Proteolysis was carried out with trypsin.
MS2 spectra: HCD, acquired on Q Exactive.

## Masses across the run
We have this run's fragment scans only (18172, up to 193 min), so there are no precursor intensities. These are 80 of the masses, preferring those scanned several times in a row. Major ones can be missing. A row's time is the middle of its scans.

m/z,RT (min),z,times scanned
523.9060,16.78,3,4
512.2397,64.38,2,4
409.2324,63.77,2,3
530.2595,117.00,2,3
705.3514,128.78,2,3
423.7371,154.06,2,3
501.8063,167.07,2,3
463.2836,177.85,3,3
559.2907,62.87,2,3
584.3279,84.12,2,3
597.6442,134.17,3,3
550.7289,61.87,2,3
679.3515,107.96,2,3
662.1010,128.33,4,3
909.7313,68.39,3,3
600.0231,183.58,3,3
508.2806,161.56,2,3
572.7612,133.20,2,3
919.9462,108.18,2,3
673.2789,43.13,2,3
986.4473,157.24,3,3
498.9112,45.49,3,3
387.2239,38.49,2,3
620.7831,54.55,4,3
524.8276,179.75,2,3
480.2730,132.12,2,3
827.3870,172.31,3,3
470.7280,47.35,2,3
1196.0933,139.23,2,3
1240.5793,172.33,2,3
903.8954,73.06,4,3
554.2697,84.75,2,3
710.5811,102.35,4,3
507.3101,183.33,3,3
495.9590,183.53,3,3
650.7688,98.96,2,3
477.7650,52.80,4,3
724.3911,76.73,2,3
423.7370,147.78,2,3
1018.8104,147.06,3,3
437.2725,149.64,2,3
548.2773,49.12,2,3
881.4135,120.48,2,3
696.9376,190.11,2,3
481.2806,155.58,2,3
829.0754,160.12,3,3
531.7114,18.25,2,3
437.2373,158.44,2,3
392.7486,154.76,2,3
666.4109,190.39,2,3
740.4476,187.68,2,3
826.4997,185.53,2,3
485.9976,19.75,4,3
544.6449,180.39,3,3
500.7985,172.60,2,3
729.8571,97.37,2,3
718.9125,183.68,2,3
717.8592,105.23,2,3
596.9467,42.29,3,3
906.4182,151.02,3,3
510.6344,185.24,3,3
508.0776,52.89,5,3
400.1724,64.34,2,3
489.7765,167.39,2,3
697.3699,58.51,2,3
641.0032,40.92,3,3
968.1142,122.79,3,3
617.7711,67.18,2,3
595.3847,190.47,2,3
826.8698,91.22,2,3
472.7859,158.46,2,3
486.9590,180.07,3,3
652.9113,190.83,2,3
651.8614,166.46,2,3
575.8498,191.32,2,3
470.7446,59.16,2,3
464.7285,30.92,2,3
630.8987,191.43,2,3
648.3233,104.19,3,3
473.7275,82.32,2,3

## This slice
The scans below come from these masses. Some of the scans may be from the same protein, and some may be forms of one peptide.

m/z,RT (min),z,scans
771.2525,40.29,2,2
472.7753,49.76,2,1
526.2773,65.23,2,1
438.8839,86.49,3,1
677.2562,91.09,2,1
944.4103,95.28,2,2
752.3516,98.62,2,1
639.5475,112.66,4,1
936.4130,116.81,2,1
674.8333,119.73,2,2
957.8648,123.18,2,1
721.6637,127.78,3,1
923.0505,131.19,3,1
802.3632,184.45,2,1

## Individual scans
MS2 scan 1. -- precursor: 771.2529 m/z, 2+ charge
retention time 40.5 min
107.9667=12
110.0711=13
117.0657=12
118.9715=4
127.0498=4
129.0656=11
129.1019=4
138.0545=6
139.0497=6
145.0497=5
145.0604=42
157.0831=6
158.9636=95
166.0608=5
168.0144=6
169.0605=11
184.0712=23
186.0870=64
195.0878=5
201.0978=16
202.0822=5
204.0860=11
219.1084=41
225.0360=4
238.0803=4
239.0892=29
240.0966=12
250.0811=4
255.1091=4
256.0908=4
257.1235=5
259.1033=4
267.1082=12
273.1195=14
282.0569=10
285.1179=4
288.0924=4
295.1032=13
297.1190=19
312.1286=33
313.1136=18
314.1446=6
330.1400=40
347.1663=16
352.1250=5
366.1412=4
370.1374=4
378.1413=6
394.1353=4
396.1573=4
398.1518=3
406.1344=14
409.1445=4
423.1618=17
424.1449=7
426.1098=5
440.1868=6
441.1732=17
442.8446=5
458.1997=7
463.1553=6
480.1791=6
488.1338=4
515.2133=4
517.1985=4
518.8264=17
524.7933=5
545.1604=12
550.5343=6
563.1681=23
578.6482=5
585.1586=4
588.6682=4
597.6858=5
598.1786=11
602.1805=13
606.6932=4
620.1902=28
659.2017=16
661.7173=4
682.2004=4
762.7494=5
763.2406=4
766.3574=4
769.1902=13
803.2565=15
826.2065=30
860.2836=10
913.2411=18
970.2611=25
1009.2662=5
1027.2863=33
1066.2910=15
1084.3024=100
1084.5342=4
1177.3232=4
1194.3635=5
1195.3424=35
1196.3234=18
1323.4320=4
What each peak is: 168.0144 = y1; 225.0360 = y2; 282.0569 = y3; 426.1098 = y5; 563.1681 = y6; 620.1902 = y7; 769.1902 = y8; 826.2065 = y9; 913.2411 = y10; 970.2611 = y11; 1027.2863 = y12; 1084.3024 = y13; 145.0604 = b2; 202.0822 = b3; 330.1400 = b4; 458.1997 = b5; 545.1604 = y6-H2O; 602.1805 = y7-H2O; 1009.2662 = y12-H2O; 1066.2910 = y13-H2O; 1195.3424 = y14-NH3; 127.0498 = b2-H2O; 184.0712 = b3-H2O; 312.1286 = b4-H2O; 313.1136 = b4-NH3; 440.1868 = b5-H2O; 441.1732 = b5-NH3; 117.0657 = a2; 186.0870 = int(GQ); 195.0878 = int(GH); 255.1091 = int(SGQ-H2O); 257.1235 = int(QQ); 259.1033 = int(GGGS); 273.1195 = int(SGQ); 314.1446 = int(GQQ); 110.0711 = imm(H)
First choice: GSGQQGGGSGC[+45.9877]GHGSGGC[+45.9877]
Reliability: good, 90%

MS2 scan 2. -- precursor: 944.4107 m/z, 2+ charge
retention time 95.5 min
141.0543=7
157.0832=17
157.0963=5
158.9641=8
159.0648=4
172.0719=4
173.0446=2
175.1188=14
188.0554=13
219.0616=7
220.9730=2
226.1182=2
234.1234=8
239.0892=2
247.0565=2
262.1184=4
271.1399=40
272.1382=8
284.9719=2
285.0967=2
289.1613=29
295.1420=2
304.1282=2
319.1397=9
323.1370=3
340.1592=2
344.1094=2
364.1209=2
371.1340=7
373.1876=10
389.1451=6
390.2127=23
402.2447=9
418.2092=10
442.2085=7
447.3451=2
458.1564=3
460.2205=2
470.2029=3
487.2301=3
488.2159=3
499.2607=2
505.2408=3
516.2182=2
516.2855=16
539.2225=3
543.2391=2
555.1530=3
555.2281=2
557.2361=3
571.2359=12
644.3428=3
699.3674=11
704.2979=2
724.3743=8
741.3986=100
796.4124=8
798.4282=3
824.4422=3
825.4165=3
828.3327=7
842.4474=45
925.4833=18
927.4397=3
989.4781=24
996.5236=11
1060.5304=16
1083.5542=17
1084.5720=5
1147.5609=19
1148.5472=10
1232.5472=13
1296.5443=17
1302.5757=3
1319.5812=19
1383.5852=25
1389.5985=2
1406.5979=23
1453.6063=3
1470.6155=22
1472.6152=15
What each peak is: 175.1188 = y1; 289.1613 = y2; 402.2447 = y3; 516.2855 = y4; 644.3428 = y5; 741.3986 = y6; 842.4474 = y7; 989.4781 = y8; 1060.5304 = y9; 1147.5609 = y10; 1296.5443 = y11; 1383.5852 = y12; 1470.6155 = y13; 157.0963 = b2; 271.1399 = b3; 418.2092 = b4; 505.2408 = b5; 272.1382 = y2-NH3; 499.2607 = y4-NH3; 724.3743 = y6-NH3; 824.4422 = y7-H2O; 825.4165 = y7-NH3; 925.4833 = y8-CH4SO; 996.5236 = y9-CH4SO; 1083.5542 = y10-CH4SO; 1232.5472 = y11-CH4SO; 1319.5812 = y12-CH4SO; 1453.6063 = y13-NH3; 487.2301 = b5-H2O; 488.2159 = b5-NH3; 390.2127 = a4; 172.0719 = int(GN); 226.1182 = int(PQ); 234.1234 = int(NF-CO); 262.1184 = int(NF); 319.1397 = int(GNF); 340.1592 = int(PQN)
First choice: VGNFSSC[+45.9877]SAM[+15.9949]TPQNLNR
Reliability: good, 90%

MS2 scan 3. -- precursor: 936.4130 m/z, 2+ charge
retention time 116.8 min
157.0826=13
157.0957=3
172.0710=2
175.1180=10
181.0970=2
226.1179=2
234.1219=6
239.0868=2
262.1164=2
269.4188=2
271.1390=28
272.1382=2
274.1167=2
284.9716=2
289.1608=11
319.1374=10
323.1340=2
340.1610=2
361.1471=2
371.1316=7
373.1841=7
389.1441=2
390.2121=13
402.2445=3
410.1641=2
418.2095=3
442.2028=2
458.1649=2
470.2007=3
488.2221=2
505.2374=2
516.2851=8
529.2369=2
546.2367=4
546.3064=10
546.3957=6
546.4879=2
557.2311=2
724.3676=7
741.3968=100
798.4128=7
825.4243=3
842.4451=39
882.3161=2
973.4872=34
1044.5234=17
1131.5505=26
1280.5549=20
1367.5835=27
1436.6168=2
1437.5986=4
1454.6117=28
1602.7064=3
Relative to scan 2, this peptide measures about 16.00 Da lighter. Shared peaks include that scan's b4, b5, y1, y2, y3, y4, y6 and y7. Shifted by that mass: scan 2's y8 to 973.4872, y9 to 1044.5234, y10 to 1131.5505, y11 to 1280.5549, y12 to 1367.5835.
What each peak is: 175.1180 = y1; 289.1608 = y2; 402.2445 = y3; 516.2851 = y4; 741.3968 = y6; 842.4451 = y7; 973.4872 = y8; 1044.5234 = y9; 1131.5505 = y10; 1280.5549 = y11; 1367.5835 = y12; 1454.6117 = y13; 157.0957 = b2; 271.1390 = b3; 418.2095 = b4; 505.2374 = b5; 272.1382 = y2-NH3; 724.3676 = y6-NH3; 825.4243 = y7-NH3; 1436.6168 = y13-H2O; 1437.5986 = y13-NH3; 882.3161 = b9-NH3; 390.2121 = a4; 172.0710 = int(GN); 226.1179 = int(PQ); 234.1219 = int(NF-CO); 262.1164 = int(NF); 319.1374 = int(GNF); 340.1610 = int(PQN)
First choice: VGNFSSC[+45.9877]SAMTPQNLNR
Reliability: good, 90%

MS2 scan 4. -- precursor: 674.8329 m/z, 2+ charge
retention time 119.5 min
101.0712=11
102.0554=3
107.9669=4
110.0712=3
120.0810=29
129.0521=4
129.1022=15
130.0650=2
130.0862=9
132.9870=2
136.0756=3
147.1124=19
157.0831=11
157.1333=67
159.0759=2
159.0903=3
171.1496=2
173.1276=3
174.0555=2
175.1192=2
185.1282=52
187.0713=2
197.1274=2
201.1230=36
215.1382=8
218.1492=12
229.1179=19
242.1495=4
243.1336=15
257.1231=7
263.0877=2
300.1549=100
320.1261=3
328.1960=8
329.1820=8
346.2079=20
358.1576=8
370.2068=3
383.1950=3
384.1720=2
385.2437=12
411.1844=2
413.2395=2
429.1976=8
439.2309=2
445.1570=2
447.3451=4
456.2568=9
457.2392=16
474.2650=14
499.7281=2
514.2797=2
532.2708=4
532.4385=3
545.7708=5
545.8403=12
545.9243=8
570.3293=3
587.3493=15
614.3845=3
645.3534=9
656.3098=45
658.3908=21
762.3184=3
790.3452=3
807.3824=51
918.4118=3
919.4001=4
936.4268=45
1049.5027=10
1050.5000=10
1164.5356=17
What each peak is: 147.1124 = y1; 218.1492 = y2; 346.2079 = y3; 474.2650 = y4; 587.3493 = y5; 658.3908 = y6; 807.3824 = y7; 936.4268 = y8; 1049.5027 = y9; 1164.5356 = y10; 185.1282 = b2; 300.1549 = b3; 413.2395 = b4; 762.3184 = b7; 129.1022 = y1-H2O; 130.0862 = y1-NH3; 201.1230 = y2-NH3; 328.1960 = y3-H2O; 329.1820 = y3-NH3; 456.2568 = y4-H2O; 457.2392 = y4-NH3; 570.3293 = y5-NH3; 918.4118 = y8-H2O; 919.4001 = y8-NH3; 157.1333 = a2; 385.2437 = a4; 159.0759 = int(AD-CO); 187.0713 = int(AD); 215.1382 = int(LE-CO); 229.1179 = int(DL); 242.1495 = int(LQ); 243.1336 = int(LE); 257.1231 = int(QQ); 358.1576 = int(DLE); 370.2068 = int(LQQ); 429.1976 = int(ADLE); 101.0712 = imm(Q); 102.0554 = imm(E); 1050.5000 = y9 13C
First choice: LADLEC[+45.9877]ALQQAK
Reliability: good, 90%

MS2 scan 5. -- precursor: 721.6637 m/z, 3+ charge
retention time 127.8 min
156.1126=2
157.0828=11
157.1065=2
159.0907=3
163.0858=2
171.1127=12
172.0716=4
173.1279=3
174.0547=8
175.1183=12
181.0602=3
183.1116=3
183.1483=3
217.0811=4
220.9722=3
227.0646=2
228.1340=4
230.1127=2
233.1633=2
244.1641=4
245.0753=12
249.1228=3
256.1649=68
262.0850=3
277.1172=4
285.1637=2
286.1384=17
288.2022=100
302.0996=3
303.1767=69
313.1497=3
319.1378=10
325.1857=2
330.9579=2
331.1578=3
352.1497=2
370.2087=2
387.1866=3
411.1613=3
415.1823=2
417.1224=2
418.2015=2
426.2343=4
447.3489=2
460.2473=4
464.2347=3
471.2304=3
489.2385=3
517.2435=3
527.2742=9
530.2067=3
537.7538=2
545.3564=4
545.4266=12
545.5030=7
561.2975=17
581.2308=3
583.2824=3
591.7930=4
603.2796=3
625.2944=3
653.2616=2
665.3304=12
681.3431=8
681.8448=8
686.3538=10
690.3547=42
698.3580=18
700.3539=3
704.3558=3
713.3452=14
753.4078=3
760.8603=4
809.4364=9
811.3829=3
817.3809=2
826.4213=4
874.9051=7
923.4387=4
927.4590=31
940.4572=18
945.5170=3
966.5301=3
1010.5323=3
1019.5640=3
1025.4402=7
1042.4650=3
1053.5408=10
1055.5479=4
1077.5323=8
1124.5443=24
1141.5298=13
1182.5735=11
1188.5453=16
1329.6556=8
What each peak is: 175.1183 = y1; 288.2022 = y2; 460.2473 = y4; 561.2975 = y5; 698.3580 = y6; 826.4213 = y7; 940.4572 = y8; 1053.5408 = y9; 527.2742 = y9 2+; 1182.5735 = y10; 591.7930 = y10 2+; 1329.6556 = y11; 665.3304 = y11 2+; 817.3809 = y13 2+; 874.9051 = y14 2+; 1025.4402 = y17 2+; 171.1127 = b2; 286.1384 = b3; 415.1823 = b4; 530.2067 = b5; 157.1065 = y1-H2O; 923.4387 = y8-NH3; 583.2824 = y10-NH3 2+; 387.1866 = a4; 302.0996 = int(GDE); 411.1613 = int(HTGD); 417.1224 = int(GDED); 581.2308 = int(NW[Trp->Kynurenin]FE); 159.0907 = imm(W)
First choice: LGDEDNW[Trp->Kynurenin]FEINQHTGDLR
Reliability: good, 90%

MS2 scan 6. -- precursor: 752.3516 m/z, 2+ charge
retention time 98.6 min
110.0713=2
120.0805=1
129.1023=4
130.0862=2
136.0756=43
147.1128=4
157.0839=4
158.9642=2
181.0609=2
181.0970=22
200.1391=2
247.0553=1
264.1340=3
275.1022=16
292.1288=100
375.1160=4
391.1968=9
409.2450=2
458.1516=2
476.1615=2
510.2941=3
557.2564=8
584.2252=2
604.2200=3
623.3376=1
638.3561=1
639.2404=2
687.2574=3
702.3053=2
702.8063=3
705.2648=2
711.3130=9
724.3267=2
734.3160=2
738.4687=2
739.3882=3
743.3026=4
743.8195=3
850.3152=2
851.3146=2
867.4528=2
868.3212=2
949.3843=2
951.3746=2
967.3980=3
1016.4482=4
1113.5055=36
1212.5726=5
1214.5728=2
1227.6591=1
What each peak is: 147.1128 = y1; 409.2450 = y3; 510.2941 = y4; 638.3561 = y5; 867.4528 = y7; 1016.4482 = y8; 1113.5055 = y9; 557.2564 = y9 2+; 1212.5726 = y10; 292.1288 = b2; 391.1968 = b3; 129.1023 = y1-H2O; 130.0862 = y1-NH3; 275.1022 = b2-NH3; 264.1340 = a2; 247.0553 = int(PC[+45.9877]); 375.1160 = int(PC[+45.9877]Q); 476.1615 = int(PC[+45.9877]QT); 604.2200 = int(PC[+45.9877]QTQ); 705.2648 = int(PC[+45.9877]QTQT); 136.0756 = imm(Y)
First choice: YQVPC[+45.9877]QTQTYVK
Reliability: good, 90%

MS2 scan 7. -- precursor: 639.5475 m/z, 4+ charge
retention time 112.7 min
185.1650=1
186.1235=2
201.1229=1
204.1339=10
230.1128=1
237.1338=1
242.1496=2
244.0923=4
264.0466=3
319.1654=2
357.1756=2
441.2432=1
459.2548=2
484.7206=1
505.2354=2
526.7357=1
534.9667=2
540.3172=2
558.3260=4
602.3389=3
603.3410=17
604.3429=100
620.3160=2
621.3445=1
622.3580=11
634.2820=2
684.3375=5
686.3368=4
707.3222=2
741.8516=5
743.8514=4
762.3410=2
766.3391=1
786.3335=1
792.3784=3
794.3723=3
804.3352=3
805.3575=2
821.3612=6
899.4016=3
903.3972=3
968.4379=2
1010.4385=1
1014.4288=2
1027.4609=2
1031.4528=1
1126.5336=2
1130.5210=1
What each peak is: none
First choice: no peptide assigned

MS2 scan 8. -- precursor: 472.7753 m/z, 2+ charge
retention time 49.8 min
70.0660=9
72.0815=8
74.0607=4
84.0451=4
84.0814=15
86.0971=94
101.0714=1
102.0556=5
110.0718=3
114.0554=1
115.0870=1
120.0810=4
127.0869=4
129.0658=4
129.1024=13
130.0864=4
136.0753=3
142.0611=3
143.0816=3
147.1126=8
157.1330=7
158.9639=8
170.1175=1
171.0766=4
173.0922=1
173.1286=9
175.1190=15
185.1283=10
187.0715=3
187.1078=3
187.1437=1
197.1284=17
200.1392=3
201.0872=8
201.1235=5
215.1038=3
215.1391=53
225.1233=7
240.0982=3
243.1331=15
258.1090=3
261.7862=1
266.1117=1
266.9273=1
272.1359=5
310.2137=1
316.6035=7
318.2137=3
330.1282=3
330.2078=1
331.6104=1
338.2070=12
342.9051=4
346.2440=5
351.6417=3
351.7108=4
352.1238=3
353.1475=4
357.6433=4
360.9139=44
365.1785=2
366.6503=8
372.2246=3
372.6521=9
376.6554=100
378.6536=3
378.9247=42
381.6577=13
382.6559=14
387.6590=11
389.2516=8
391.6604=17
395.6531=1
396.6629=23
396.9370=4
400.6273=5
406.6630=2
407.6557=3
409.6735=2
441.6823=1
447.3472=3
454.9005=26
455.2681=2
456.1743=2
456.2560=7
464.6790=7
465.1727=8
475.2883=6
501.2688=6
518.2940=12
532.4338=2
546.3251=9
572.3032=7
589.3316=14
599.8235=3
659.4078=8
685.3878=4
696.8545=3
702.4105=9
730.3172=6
What each peak is: 175.1190 = y1; 389.2516 = y3; 518.2940 = y4; 589.3316 = y5; 702.4105 = y6; 351.7108 = y6 2+; 243.1331 = b2; 372.2246 = y3-NH3; 501.2688 = y4-NH3; 572.3032 = y5-NH3; 685.3878 = y6-NH3; 225.1233 = b2-H2O; 338.2070 = b3-H2O; 102.0556 = a1; 215.1391 = a2; 74.0607 = imm(T); 84.0451 = imm(E-H2O); 86.0971 = imm(L/I)
First choice: EILAETIR
Reliability: firm, 98%

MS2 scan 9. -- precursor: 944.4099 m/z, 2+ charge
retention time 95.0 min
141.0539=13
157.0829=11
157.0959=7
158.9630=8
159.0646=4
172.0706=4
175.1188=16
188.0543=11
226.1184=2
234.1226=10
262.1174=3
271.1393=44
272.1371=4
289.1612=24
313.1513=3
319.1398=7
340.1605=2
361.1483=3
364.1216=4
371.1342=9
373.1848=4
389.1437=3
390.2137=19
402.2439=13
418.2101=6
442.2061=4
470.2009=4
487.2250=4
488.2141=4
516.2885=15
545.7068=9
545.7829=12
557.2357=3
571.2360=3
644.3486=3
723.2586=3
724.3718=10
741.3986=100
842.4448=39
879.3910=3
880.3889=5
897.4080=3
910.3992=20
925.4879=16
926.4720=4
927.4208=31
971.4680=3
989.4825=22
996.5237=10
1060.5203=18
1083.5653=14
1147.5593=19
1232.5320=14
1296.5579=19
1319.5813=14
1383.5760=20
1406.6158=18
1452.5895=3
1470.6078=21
Same precursor as scan 2. Shared peaks include scan 2's y6, y7, y8, y9, y10, y11, y12 and y13.
What each peak is: 175.1188 = y1; 289.1612 = y2; 402.2439 = y3; 516.2885 = y4; 644.3486 = y5; 741.3986 = y6; 842.4448 = y7; 989.4825 = y8; 1060.5203 = y9; 1147.5593 = y10; 1296.5579 = y11; 1383.5760 = y12; 1470.6078 = y13; 157.0959 = b2; 271.1393 = b3; 418.2101 = b4; 272.1371 = y2-NH3; 724.3718 = y6-NH3; 925.4879 = y8-CH4SO; 971.4680 = y8-H2O; 996.5237 = y9-CH4SO; 1319.5813 = y12-CH4SO; 1406.6158 = y13-CH4SO; 1452.5895 = y13-H2O; 487.2250 = b5-H2O; 488.2141 = b5-NH3; 723.2586 = b7-H2O; 390.2137 = a4; 172.0706 = int(GN); 226.1184 = int(PQ); 234.1226 = int(NF-CO); 262.1174 = int(NF); 319.1398 = int(GNF); 340.1605 = int(PQN)
First choice: VGNFSSC[+45.9877]SAM[+15.9949]TPQNLNR
Reliability: good, 90%

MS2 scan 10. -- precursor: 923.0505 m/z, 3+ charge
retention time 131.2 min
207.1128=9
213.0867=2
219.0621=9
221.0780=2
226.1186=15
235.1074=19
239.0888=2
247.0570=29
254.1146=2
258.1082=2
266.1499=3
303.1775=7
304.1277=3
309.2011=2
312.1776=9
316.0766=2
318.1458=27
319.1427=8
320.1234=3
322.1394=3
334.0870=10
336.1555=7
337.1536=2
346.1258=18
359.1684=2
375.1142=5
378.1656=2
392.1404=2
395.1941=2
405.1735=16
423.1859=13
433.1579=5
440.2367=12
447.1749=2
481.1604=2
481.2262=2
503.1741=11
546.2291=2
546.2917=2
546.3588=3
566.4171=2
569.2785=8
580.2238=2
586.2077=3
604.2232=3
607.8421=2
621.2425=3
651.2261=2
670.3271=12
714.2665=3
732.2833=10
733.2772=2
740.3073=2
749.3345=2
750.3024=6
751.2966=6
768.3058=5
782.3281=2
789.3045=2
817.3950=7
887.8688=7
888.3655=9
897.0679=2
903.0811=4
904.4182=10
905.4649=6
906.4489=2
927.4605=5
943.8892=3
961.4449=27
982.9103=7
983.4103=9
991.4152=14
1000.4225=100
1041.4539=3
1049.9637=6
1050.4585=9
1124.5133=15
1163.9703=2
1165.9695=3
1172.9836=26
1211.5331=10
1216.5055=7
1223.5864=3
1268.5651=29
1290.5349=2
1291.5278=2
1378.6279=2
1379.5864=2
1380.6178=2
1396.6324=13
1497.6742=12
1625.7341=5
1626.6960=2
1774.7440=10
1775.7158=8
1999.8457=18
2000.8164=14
What each peak is: 312.1776 = y2; 440.2367 = y3; 569.2785 = y4; 670.3271 = y5; 817.3950 = y6; 961.4449 = y8; 481.2262 = y8 2+; 1124.5133 = y9; 1211.5331 = y10; 1268.5651 = y11; 1396.6324 = y12; 1497.6742 = y13; 749.3345 = y13 2+; 1625.7341 = y14; 1774.7440 = y15; 887.8688 = y15 2+; 1999.8457 = y17; 1000.4225 = y17 2+; 1049.9637 = y18 2+; 1172.9836 = y20 2+; 1216.5055 = y21 2+; 336.1555 = b3; 423.1859 = b4; 768.3058 = b7; 1379.5864 = y12-NH3; 991.4152 = y17-H2O 2+; 1041.4539 = y18-NH3 2+; 1163.9703 = y20-H2O 2+; 318.1458 = b3-H2O; 405.1735 = b4-H2O; 651.2261 = b6-H2O; 750.3024 = b7-H2O; 395.1941 = a4; 740.3073 = a7; 207.1128 = int(SF-CO); 219.0621 = int(PC[+45.9877]-CO); 226.1186 = int(PQ); 235.1074 = int(SF); 247.0570 = int(PC[+45.9877]); 258.1082 = int(EQ); 304.1277 = int(SFS-H2O); 316.0766 = int(SPC[+45.9877]-H2O); 322.1394 = int(SFS); 334.0870 = int(SPC[+45.9877]); 346.1258 = int(PC[+45.9877]V); 375.1142 = int(PQC[+45.9877]); 378.1656 = int(FTE); 433.1579 = int(SPC[+45.9877]V); 481.1604 = int(FSPC[+45.9877]); 503.1741 = int(PQC[+45.9877]Q); 604.2232 = int(PQC[+45.9877]QT); 732.2833 = int(PQC[+45.9877]QTQ); 888.3655 = y15 2+ 13C; 1050.4585 = y18 2+ 13C
First choice: TSFSPC[+45.9877]VPQC[+45.9877]QTQGSYGSFTEQHR
Reliability: good, 90%

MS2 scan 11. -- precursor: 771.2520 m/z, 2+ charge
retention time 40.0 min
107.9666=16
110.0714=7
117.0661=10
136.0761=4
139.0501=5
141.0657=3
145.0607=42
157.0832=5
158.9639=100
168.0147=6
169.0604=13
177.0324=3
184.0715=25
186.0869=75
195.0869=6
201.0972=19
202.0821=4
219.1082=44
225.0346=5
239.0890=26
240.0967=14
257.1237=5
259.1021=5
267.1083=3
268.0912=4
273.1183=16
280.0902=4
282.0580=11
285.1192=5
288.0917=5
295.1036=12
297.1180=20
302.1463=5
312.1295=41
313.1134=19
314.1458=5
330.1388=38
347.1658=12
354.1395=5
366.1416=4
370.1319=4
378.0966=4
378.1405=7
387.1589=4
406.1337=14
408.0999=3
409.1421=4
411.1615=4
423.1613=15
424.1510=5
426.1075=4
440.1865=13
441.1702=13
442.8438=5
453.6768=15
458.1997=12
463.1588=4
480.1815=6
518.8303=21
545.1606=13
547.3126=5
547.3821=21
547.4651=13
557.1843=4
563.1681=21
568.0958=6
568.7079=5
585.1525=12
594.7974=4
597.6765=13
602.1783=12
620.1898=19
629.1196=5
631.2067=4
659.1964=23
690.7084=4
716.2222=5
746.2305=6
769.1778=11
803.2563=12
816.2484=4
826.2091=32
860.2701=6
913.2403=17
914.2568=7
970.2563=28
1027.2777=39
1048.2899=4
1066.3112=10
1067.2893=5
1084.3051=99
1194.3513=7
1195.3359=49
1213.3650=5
Same precursor as scan 1. Shared peaks include that scan's y6, y7, y8, y9, y10, y11, y12 and y13.
What each peak is: 168.0147 = y1; 225.0346 = y2; 282.0580 = y3; 426.1075 = y5; 563.1681 = y6; 620.1898 = y7; 769.1778 = y8; 826.2091 = y9; 913.2403 = y10; 970.2563 = y11; 1027.2777 = y12; 1084.3051 = y13; 145.0607 = b2; 202.0821 = b3; 330.1388 = b4; 458.1997 = b5; 408.0999 = y5-H2O; 545.1606 = y6-H2O; 602.1783 = y7-H2O; 1066.3112 = y13-H2O; 1194.3513 = y14-H2O; 1195.3359 = y14-NH3; 597.6765 = y14-H2O 2+; 690.7084 = y16-NH3 2+; 184.0715 = b3-H2O; 312.1295 = b4-H2O; 313.1134 = b4-NH3; 440.1865 = b5-H2O; 441.1702 = b5-NH3; 117.0661 = a2; 302.1463 = a4; 186.0869 = int(GQ); 195.0869 = int(GH); 257.1237 = int(QQ); 259.1021 = int(GGGS); 273.1183 = int(SGQ); 314.1458 = int(GQQ); 110.0714 = imm(H)
First choice: GSGQQGGGSGC[+45.9877]GHGSGGC[+45.9877]
Reliability: good, 90%

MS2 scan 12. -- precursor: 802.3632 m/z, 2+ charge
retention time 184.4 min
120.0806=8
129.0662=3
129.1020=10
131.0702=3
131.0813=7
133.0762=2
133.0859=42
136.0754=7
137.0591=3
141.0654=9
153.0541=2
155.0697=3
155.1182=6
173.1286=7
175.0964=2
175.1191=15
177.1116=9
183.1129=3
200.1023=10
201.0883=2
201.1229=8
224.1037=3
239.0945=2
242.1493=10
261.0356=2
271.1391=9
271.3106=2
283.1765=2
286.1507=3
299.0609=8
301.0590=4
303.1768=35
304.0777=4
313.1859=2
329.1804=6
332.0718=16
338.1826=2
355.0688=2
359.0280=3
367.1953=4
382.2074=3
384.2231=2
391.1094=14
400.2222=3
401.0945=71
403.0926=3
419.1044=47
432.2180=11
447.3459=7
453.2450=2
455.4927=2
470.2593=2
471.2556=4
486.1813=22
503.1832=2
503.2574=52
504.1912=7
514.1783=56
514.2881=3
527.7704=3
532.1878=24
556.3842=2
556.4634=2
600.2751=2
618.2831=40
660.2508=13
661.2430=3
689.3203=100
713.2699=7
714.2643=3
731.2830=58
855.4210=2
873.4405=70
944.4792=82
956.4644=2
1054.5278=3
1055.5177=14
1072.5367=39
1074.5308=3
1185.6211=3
What each peak is: 175.1191 = y1; 303.1768 = y2; 432.2180 = y3; 503.2574 = y4; 618.2831 = y5; 689.3203 = y6; 873.4405 = y8; 944.4792 = y9; 1072.5367 = y10; 1185.6211 = y11; 261.0356 = b2; 332.0718 = b3; 419.1044 = b4; 532.1878 = b5; 660.2508 = b6; 731.2830 = b7; 286.1507 = y2-NH3; 600.2751 = y5-H2O; 1054.5278 = y10-H2O; 1055.5177 = y10-NH3; 527.7704 = y10-H2O 2+; 401.0945 = b4-H2O; 514.1783 = b5-H2O; 713.2699 = b7-H2O; 714.2643 = b7-NH3; 304.0777 = a3; 391.1094 = a4; 504.1912 = a5; 173.1286 = int(SL-CO); 183.1129 = int(SL-H2O); 200.1023 = int(QA); 201.0883 = int(AE); 201.1229 = int(SL); 242.1493 = int(LQ); 271.1391 = int(QAA); 313.1859 = int(LQA); 329.1804 = int(SLQ); 384.2231 = int(LQAA)
First choice: [-17.0265]-QC[+45.9877]ASLQAAIADAEQR
Reliability: good, 90%

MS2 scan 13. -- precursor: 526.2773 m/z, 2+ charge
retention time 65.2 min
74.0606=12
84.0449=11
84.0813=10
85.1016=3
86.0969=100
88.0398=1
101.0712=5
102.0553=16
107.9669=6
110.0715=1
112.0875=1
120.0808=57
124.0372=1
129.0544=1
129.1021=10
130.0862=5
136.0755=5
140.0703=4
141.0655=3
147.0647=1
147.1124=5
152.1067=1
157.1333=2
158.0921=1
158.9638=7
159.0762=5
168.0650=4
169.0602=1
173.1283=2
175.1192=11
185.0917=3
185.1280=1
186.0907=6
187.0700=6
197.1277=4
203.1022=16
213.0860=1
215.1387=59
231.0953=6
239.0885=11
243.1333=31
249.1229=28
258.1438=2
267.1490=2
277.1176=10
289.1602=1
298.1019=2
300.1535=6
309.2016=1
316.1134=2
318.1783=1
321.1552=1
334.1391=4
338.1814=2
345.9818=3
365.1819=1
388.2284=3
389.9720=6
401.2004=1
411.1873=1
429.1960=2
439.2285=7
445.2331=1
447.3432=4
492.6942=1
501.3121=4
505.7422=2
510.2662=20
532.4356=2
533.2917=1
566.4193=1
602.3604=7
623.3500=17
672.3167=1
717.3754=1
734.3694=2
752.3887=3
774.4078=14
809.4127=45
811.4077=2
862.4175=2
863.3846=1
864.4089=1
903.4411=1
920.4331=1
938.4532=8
What each peak is: 175.1192 = y1; 338.1814 = y2; 439.2285 = y3; 510.2662 = y4; 623.3500 = y5; 752.3887 = y6; 809.4127 = y7; 938.4532 = y8; 243.1333 = b2; 300.1535 = b3; 429.1960 = b4; 158.0921 = y1-NH3; 321.1552 = y2-NH3; 411.1873 = b4-H2O; 215.1387 = a2; 401.2004 = a4; 157.1333 = int(IA-CO); 159.0762 = int(EG-CO); 169.0602 = int(EG-H2O); 185.1280 = int(IA); 187.0700 = int(EG); 298.1019 = int(EGE-H2O); 316.1134 = int(EGE); 74.0606 = imm(T); 84.0449 = imm(E-H2O); 86.0969 = imm(L/I); 102.0553 = imm(E); 112.0875 = imm(R-NH3); 136.0755 = imm(Y)
First choice: LEGEIATYR
Reliability: good, 90%

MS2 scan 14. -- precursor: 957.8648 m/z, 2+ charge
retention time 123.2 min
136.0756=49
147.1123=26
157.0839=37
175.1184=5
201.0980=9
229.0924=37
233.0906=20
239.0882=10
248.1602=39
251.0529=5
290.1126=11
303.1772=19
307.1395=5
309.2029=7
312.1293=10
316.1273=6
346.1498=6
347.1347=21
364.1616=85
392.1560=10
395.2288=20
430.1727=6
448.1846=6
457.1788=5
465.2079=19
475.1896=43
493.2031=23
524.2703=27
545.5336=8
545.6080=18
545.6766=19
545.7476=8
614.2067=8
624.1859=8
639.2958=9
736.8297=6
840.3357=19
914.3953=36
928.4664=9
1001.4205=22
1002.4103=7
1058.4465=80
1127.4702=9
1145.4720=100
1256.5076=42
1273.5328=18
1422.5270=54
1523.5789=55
What each peak is: 147.1123 = y1; 248.1602 = y2; 395.2288 = y3; 524.2703 = y4; 639.2958 = y5; 914.3953 = y7; 1001.4205 = y8; 1058.4465 = y9; 1145.4720 = y10; 1273.5328 = y11; 1422.5270 = y12; 1523.5789 = y13; 229.0924 = b4; 392.1560 = b5; 493.2031 = b6; 840.3357 = y6-NH3; 1127.4702 = y10-H2O; 1256.5076 = y11-NH3; 475.1896 = b6-H2O; 624.1859 = b7-H2O; 201.0980 = a4; 364.1616 = a5; 465.2079 = a6; 251.0529 = int(TC[+45.9877]); 136.0756 = imm(Y)
First choice: GGGGYTC[+45.9877]QSGSGW[+31.9898]DEFTK
Reliability: tentative, 40%

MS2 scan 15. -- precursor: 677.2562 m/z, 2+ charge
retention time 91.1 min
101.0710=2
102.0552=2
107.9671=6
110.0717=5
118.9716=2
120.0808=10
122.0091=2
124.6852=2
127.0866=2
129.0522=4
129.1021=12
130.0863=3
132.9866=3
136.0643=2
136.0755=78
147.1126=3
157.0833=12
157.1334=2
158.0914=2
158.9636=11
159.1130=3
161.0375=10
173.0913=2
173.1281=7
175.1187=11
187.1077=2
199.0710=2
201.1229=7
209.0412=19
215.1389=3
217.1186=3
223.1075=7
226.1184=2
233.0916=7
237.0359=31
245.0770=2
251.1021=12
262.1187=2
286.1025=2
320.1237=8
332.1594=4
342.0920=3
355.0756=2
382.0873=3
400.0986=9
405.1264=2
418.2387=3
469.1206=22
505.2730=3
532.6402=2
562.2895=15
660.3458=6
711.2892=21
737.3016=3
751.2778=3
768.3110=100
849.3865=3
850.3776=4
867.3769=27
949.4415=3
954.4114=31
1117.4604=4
What each peak is: 175.1187 = y1; 418.2387 = y4; 505.2730 = y5; 562.2895 = y6; 711.2892 = y7; 768.3110 = y8; 867.3769 = y9; 954.4114 = y10; 237.0359 = b2; 400.0986 = b3; 158.0914 = y1-NH3; 751.2778 = y8-NH3; 382.0873 = b3-H2O; 469.1206 = b4-H2O; 209.0412 = a2; 159.1130 = int(SV-CO); 187.1077 = int(SV); 223.1075 = int(YS-CO); 233.0916 = int(YS-H2O); 251.1021 = int(YS); 136.0755 = imm(Y)
First choice: SC[+45.9877]YSVGC[+45.9877]GSSGVR
Reliability: good, 90%

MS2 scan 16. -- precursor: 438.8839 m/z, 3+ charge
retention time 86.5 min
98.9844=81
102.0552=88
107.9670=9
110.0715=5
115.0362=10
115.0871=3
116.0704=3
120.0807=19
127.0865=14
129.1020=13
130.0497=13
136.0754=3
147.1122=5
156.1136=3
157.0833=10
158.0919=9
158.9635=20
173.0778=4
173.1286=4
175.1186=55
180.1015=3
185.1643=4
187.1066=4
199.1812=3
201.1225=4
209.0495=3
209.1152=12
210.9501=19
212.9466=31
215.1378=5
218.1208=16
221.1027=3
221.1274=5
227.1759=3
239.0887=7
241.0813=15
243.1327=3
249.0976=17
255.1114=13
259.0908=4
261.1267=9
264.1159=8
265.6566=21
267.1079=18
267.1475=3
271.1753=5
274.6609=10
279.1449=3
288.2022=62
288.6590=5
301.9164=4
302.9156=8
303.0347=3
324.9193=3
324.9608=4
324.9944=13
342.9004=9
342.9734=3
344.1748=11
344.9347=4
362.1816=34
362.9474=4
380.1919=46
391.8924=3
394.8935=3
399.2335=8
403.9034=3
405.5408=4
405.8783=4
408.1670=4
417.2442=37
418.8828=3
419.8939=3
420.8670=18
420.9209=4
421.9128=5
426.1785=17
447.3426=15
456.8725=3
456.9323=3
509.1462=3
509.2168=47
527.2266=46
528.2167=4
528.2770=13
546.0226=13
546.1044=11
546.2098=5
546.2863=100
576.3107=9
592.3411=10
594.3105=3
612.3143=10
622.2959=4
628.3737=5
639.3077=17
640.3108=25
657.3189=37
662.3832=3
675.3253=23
What each peak is: 175.1186 = y1; 288.2022 = y2; 417.2442 = y3; 546.2863 = y4; 675.3253 = y5; 267.1079 = b2; 380.1919 = b3; 527.2266 = b4; 264.1159 = b4 2+; 640.3108 = b5; 158.0919 = y1-NH3; 271.1753 = y2-NH3; 399.2335 = y3-H2O; 528.2770 = y4-H2O; 657.3189 = y5-H2O; 249.0976 = b2-H2O; 362.1816 = b3-H2O; 509.2168 = b4-H2O; 255.1114 = b4-H2O 2+; 576.3107 = b5-CH4SO; 622.2959 = b5-H2O; 102.0552 = a1; 612.3143 = a5; 215.1378 = int(LE-CO); 241.0813 = int(EE-H2O); 243.1327 = int(LE); 259.0908 = int(EE); 261.1267 = int(LM[Oxidation]); 110.0715 = imm(H)
First choice: EHLM[Oxidation]LEEELR
Reliability: firm, 99%

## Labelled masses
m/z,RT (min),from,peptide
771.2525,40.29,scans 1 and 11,GSGQQGGGSGC[+45.9877]GHGSGGC[+45.9877]
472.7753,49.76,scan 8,EILAETIR
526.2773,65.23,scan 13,LEGEIATYR
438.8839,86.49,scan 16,EHLM[Oxidation]LEEELR
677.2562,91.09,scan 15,SC[+45.9877]YSVGC[+45.9877]GSSGVR
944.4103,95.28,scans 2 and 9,VGNFSSC[+45.9877]SAM[+15.9949]TPQNLNR
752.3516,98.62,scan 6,YQVPC[+45.9877]QTQTYVK
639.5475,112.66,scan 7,not assigned
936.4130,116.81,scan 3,VGNFSSC[+45.9877]SAMTPQNLNR
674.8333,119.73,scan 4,LADLEC[+45.9877]ALQQAK
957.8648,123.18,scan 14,GGGGYTC[+45.9877]QSGSGW[+31.9898]DEFTK (only a guess)
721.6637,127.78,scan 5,LGDEDNW[Trp->Kynurenin]FEINQHTGDLR
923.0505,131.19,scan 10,TSFSPC[+45.9877]VPQC[+45.9877]QTQGSYGSFTEQHR
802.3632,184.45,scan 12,[-17.0265]-QC[+45.9877]ASLQAAIADAEQR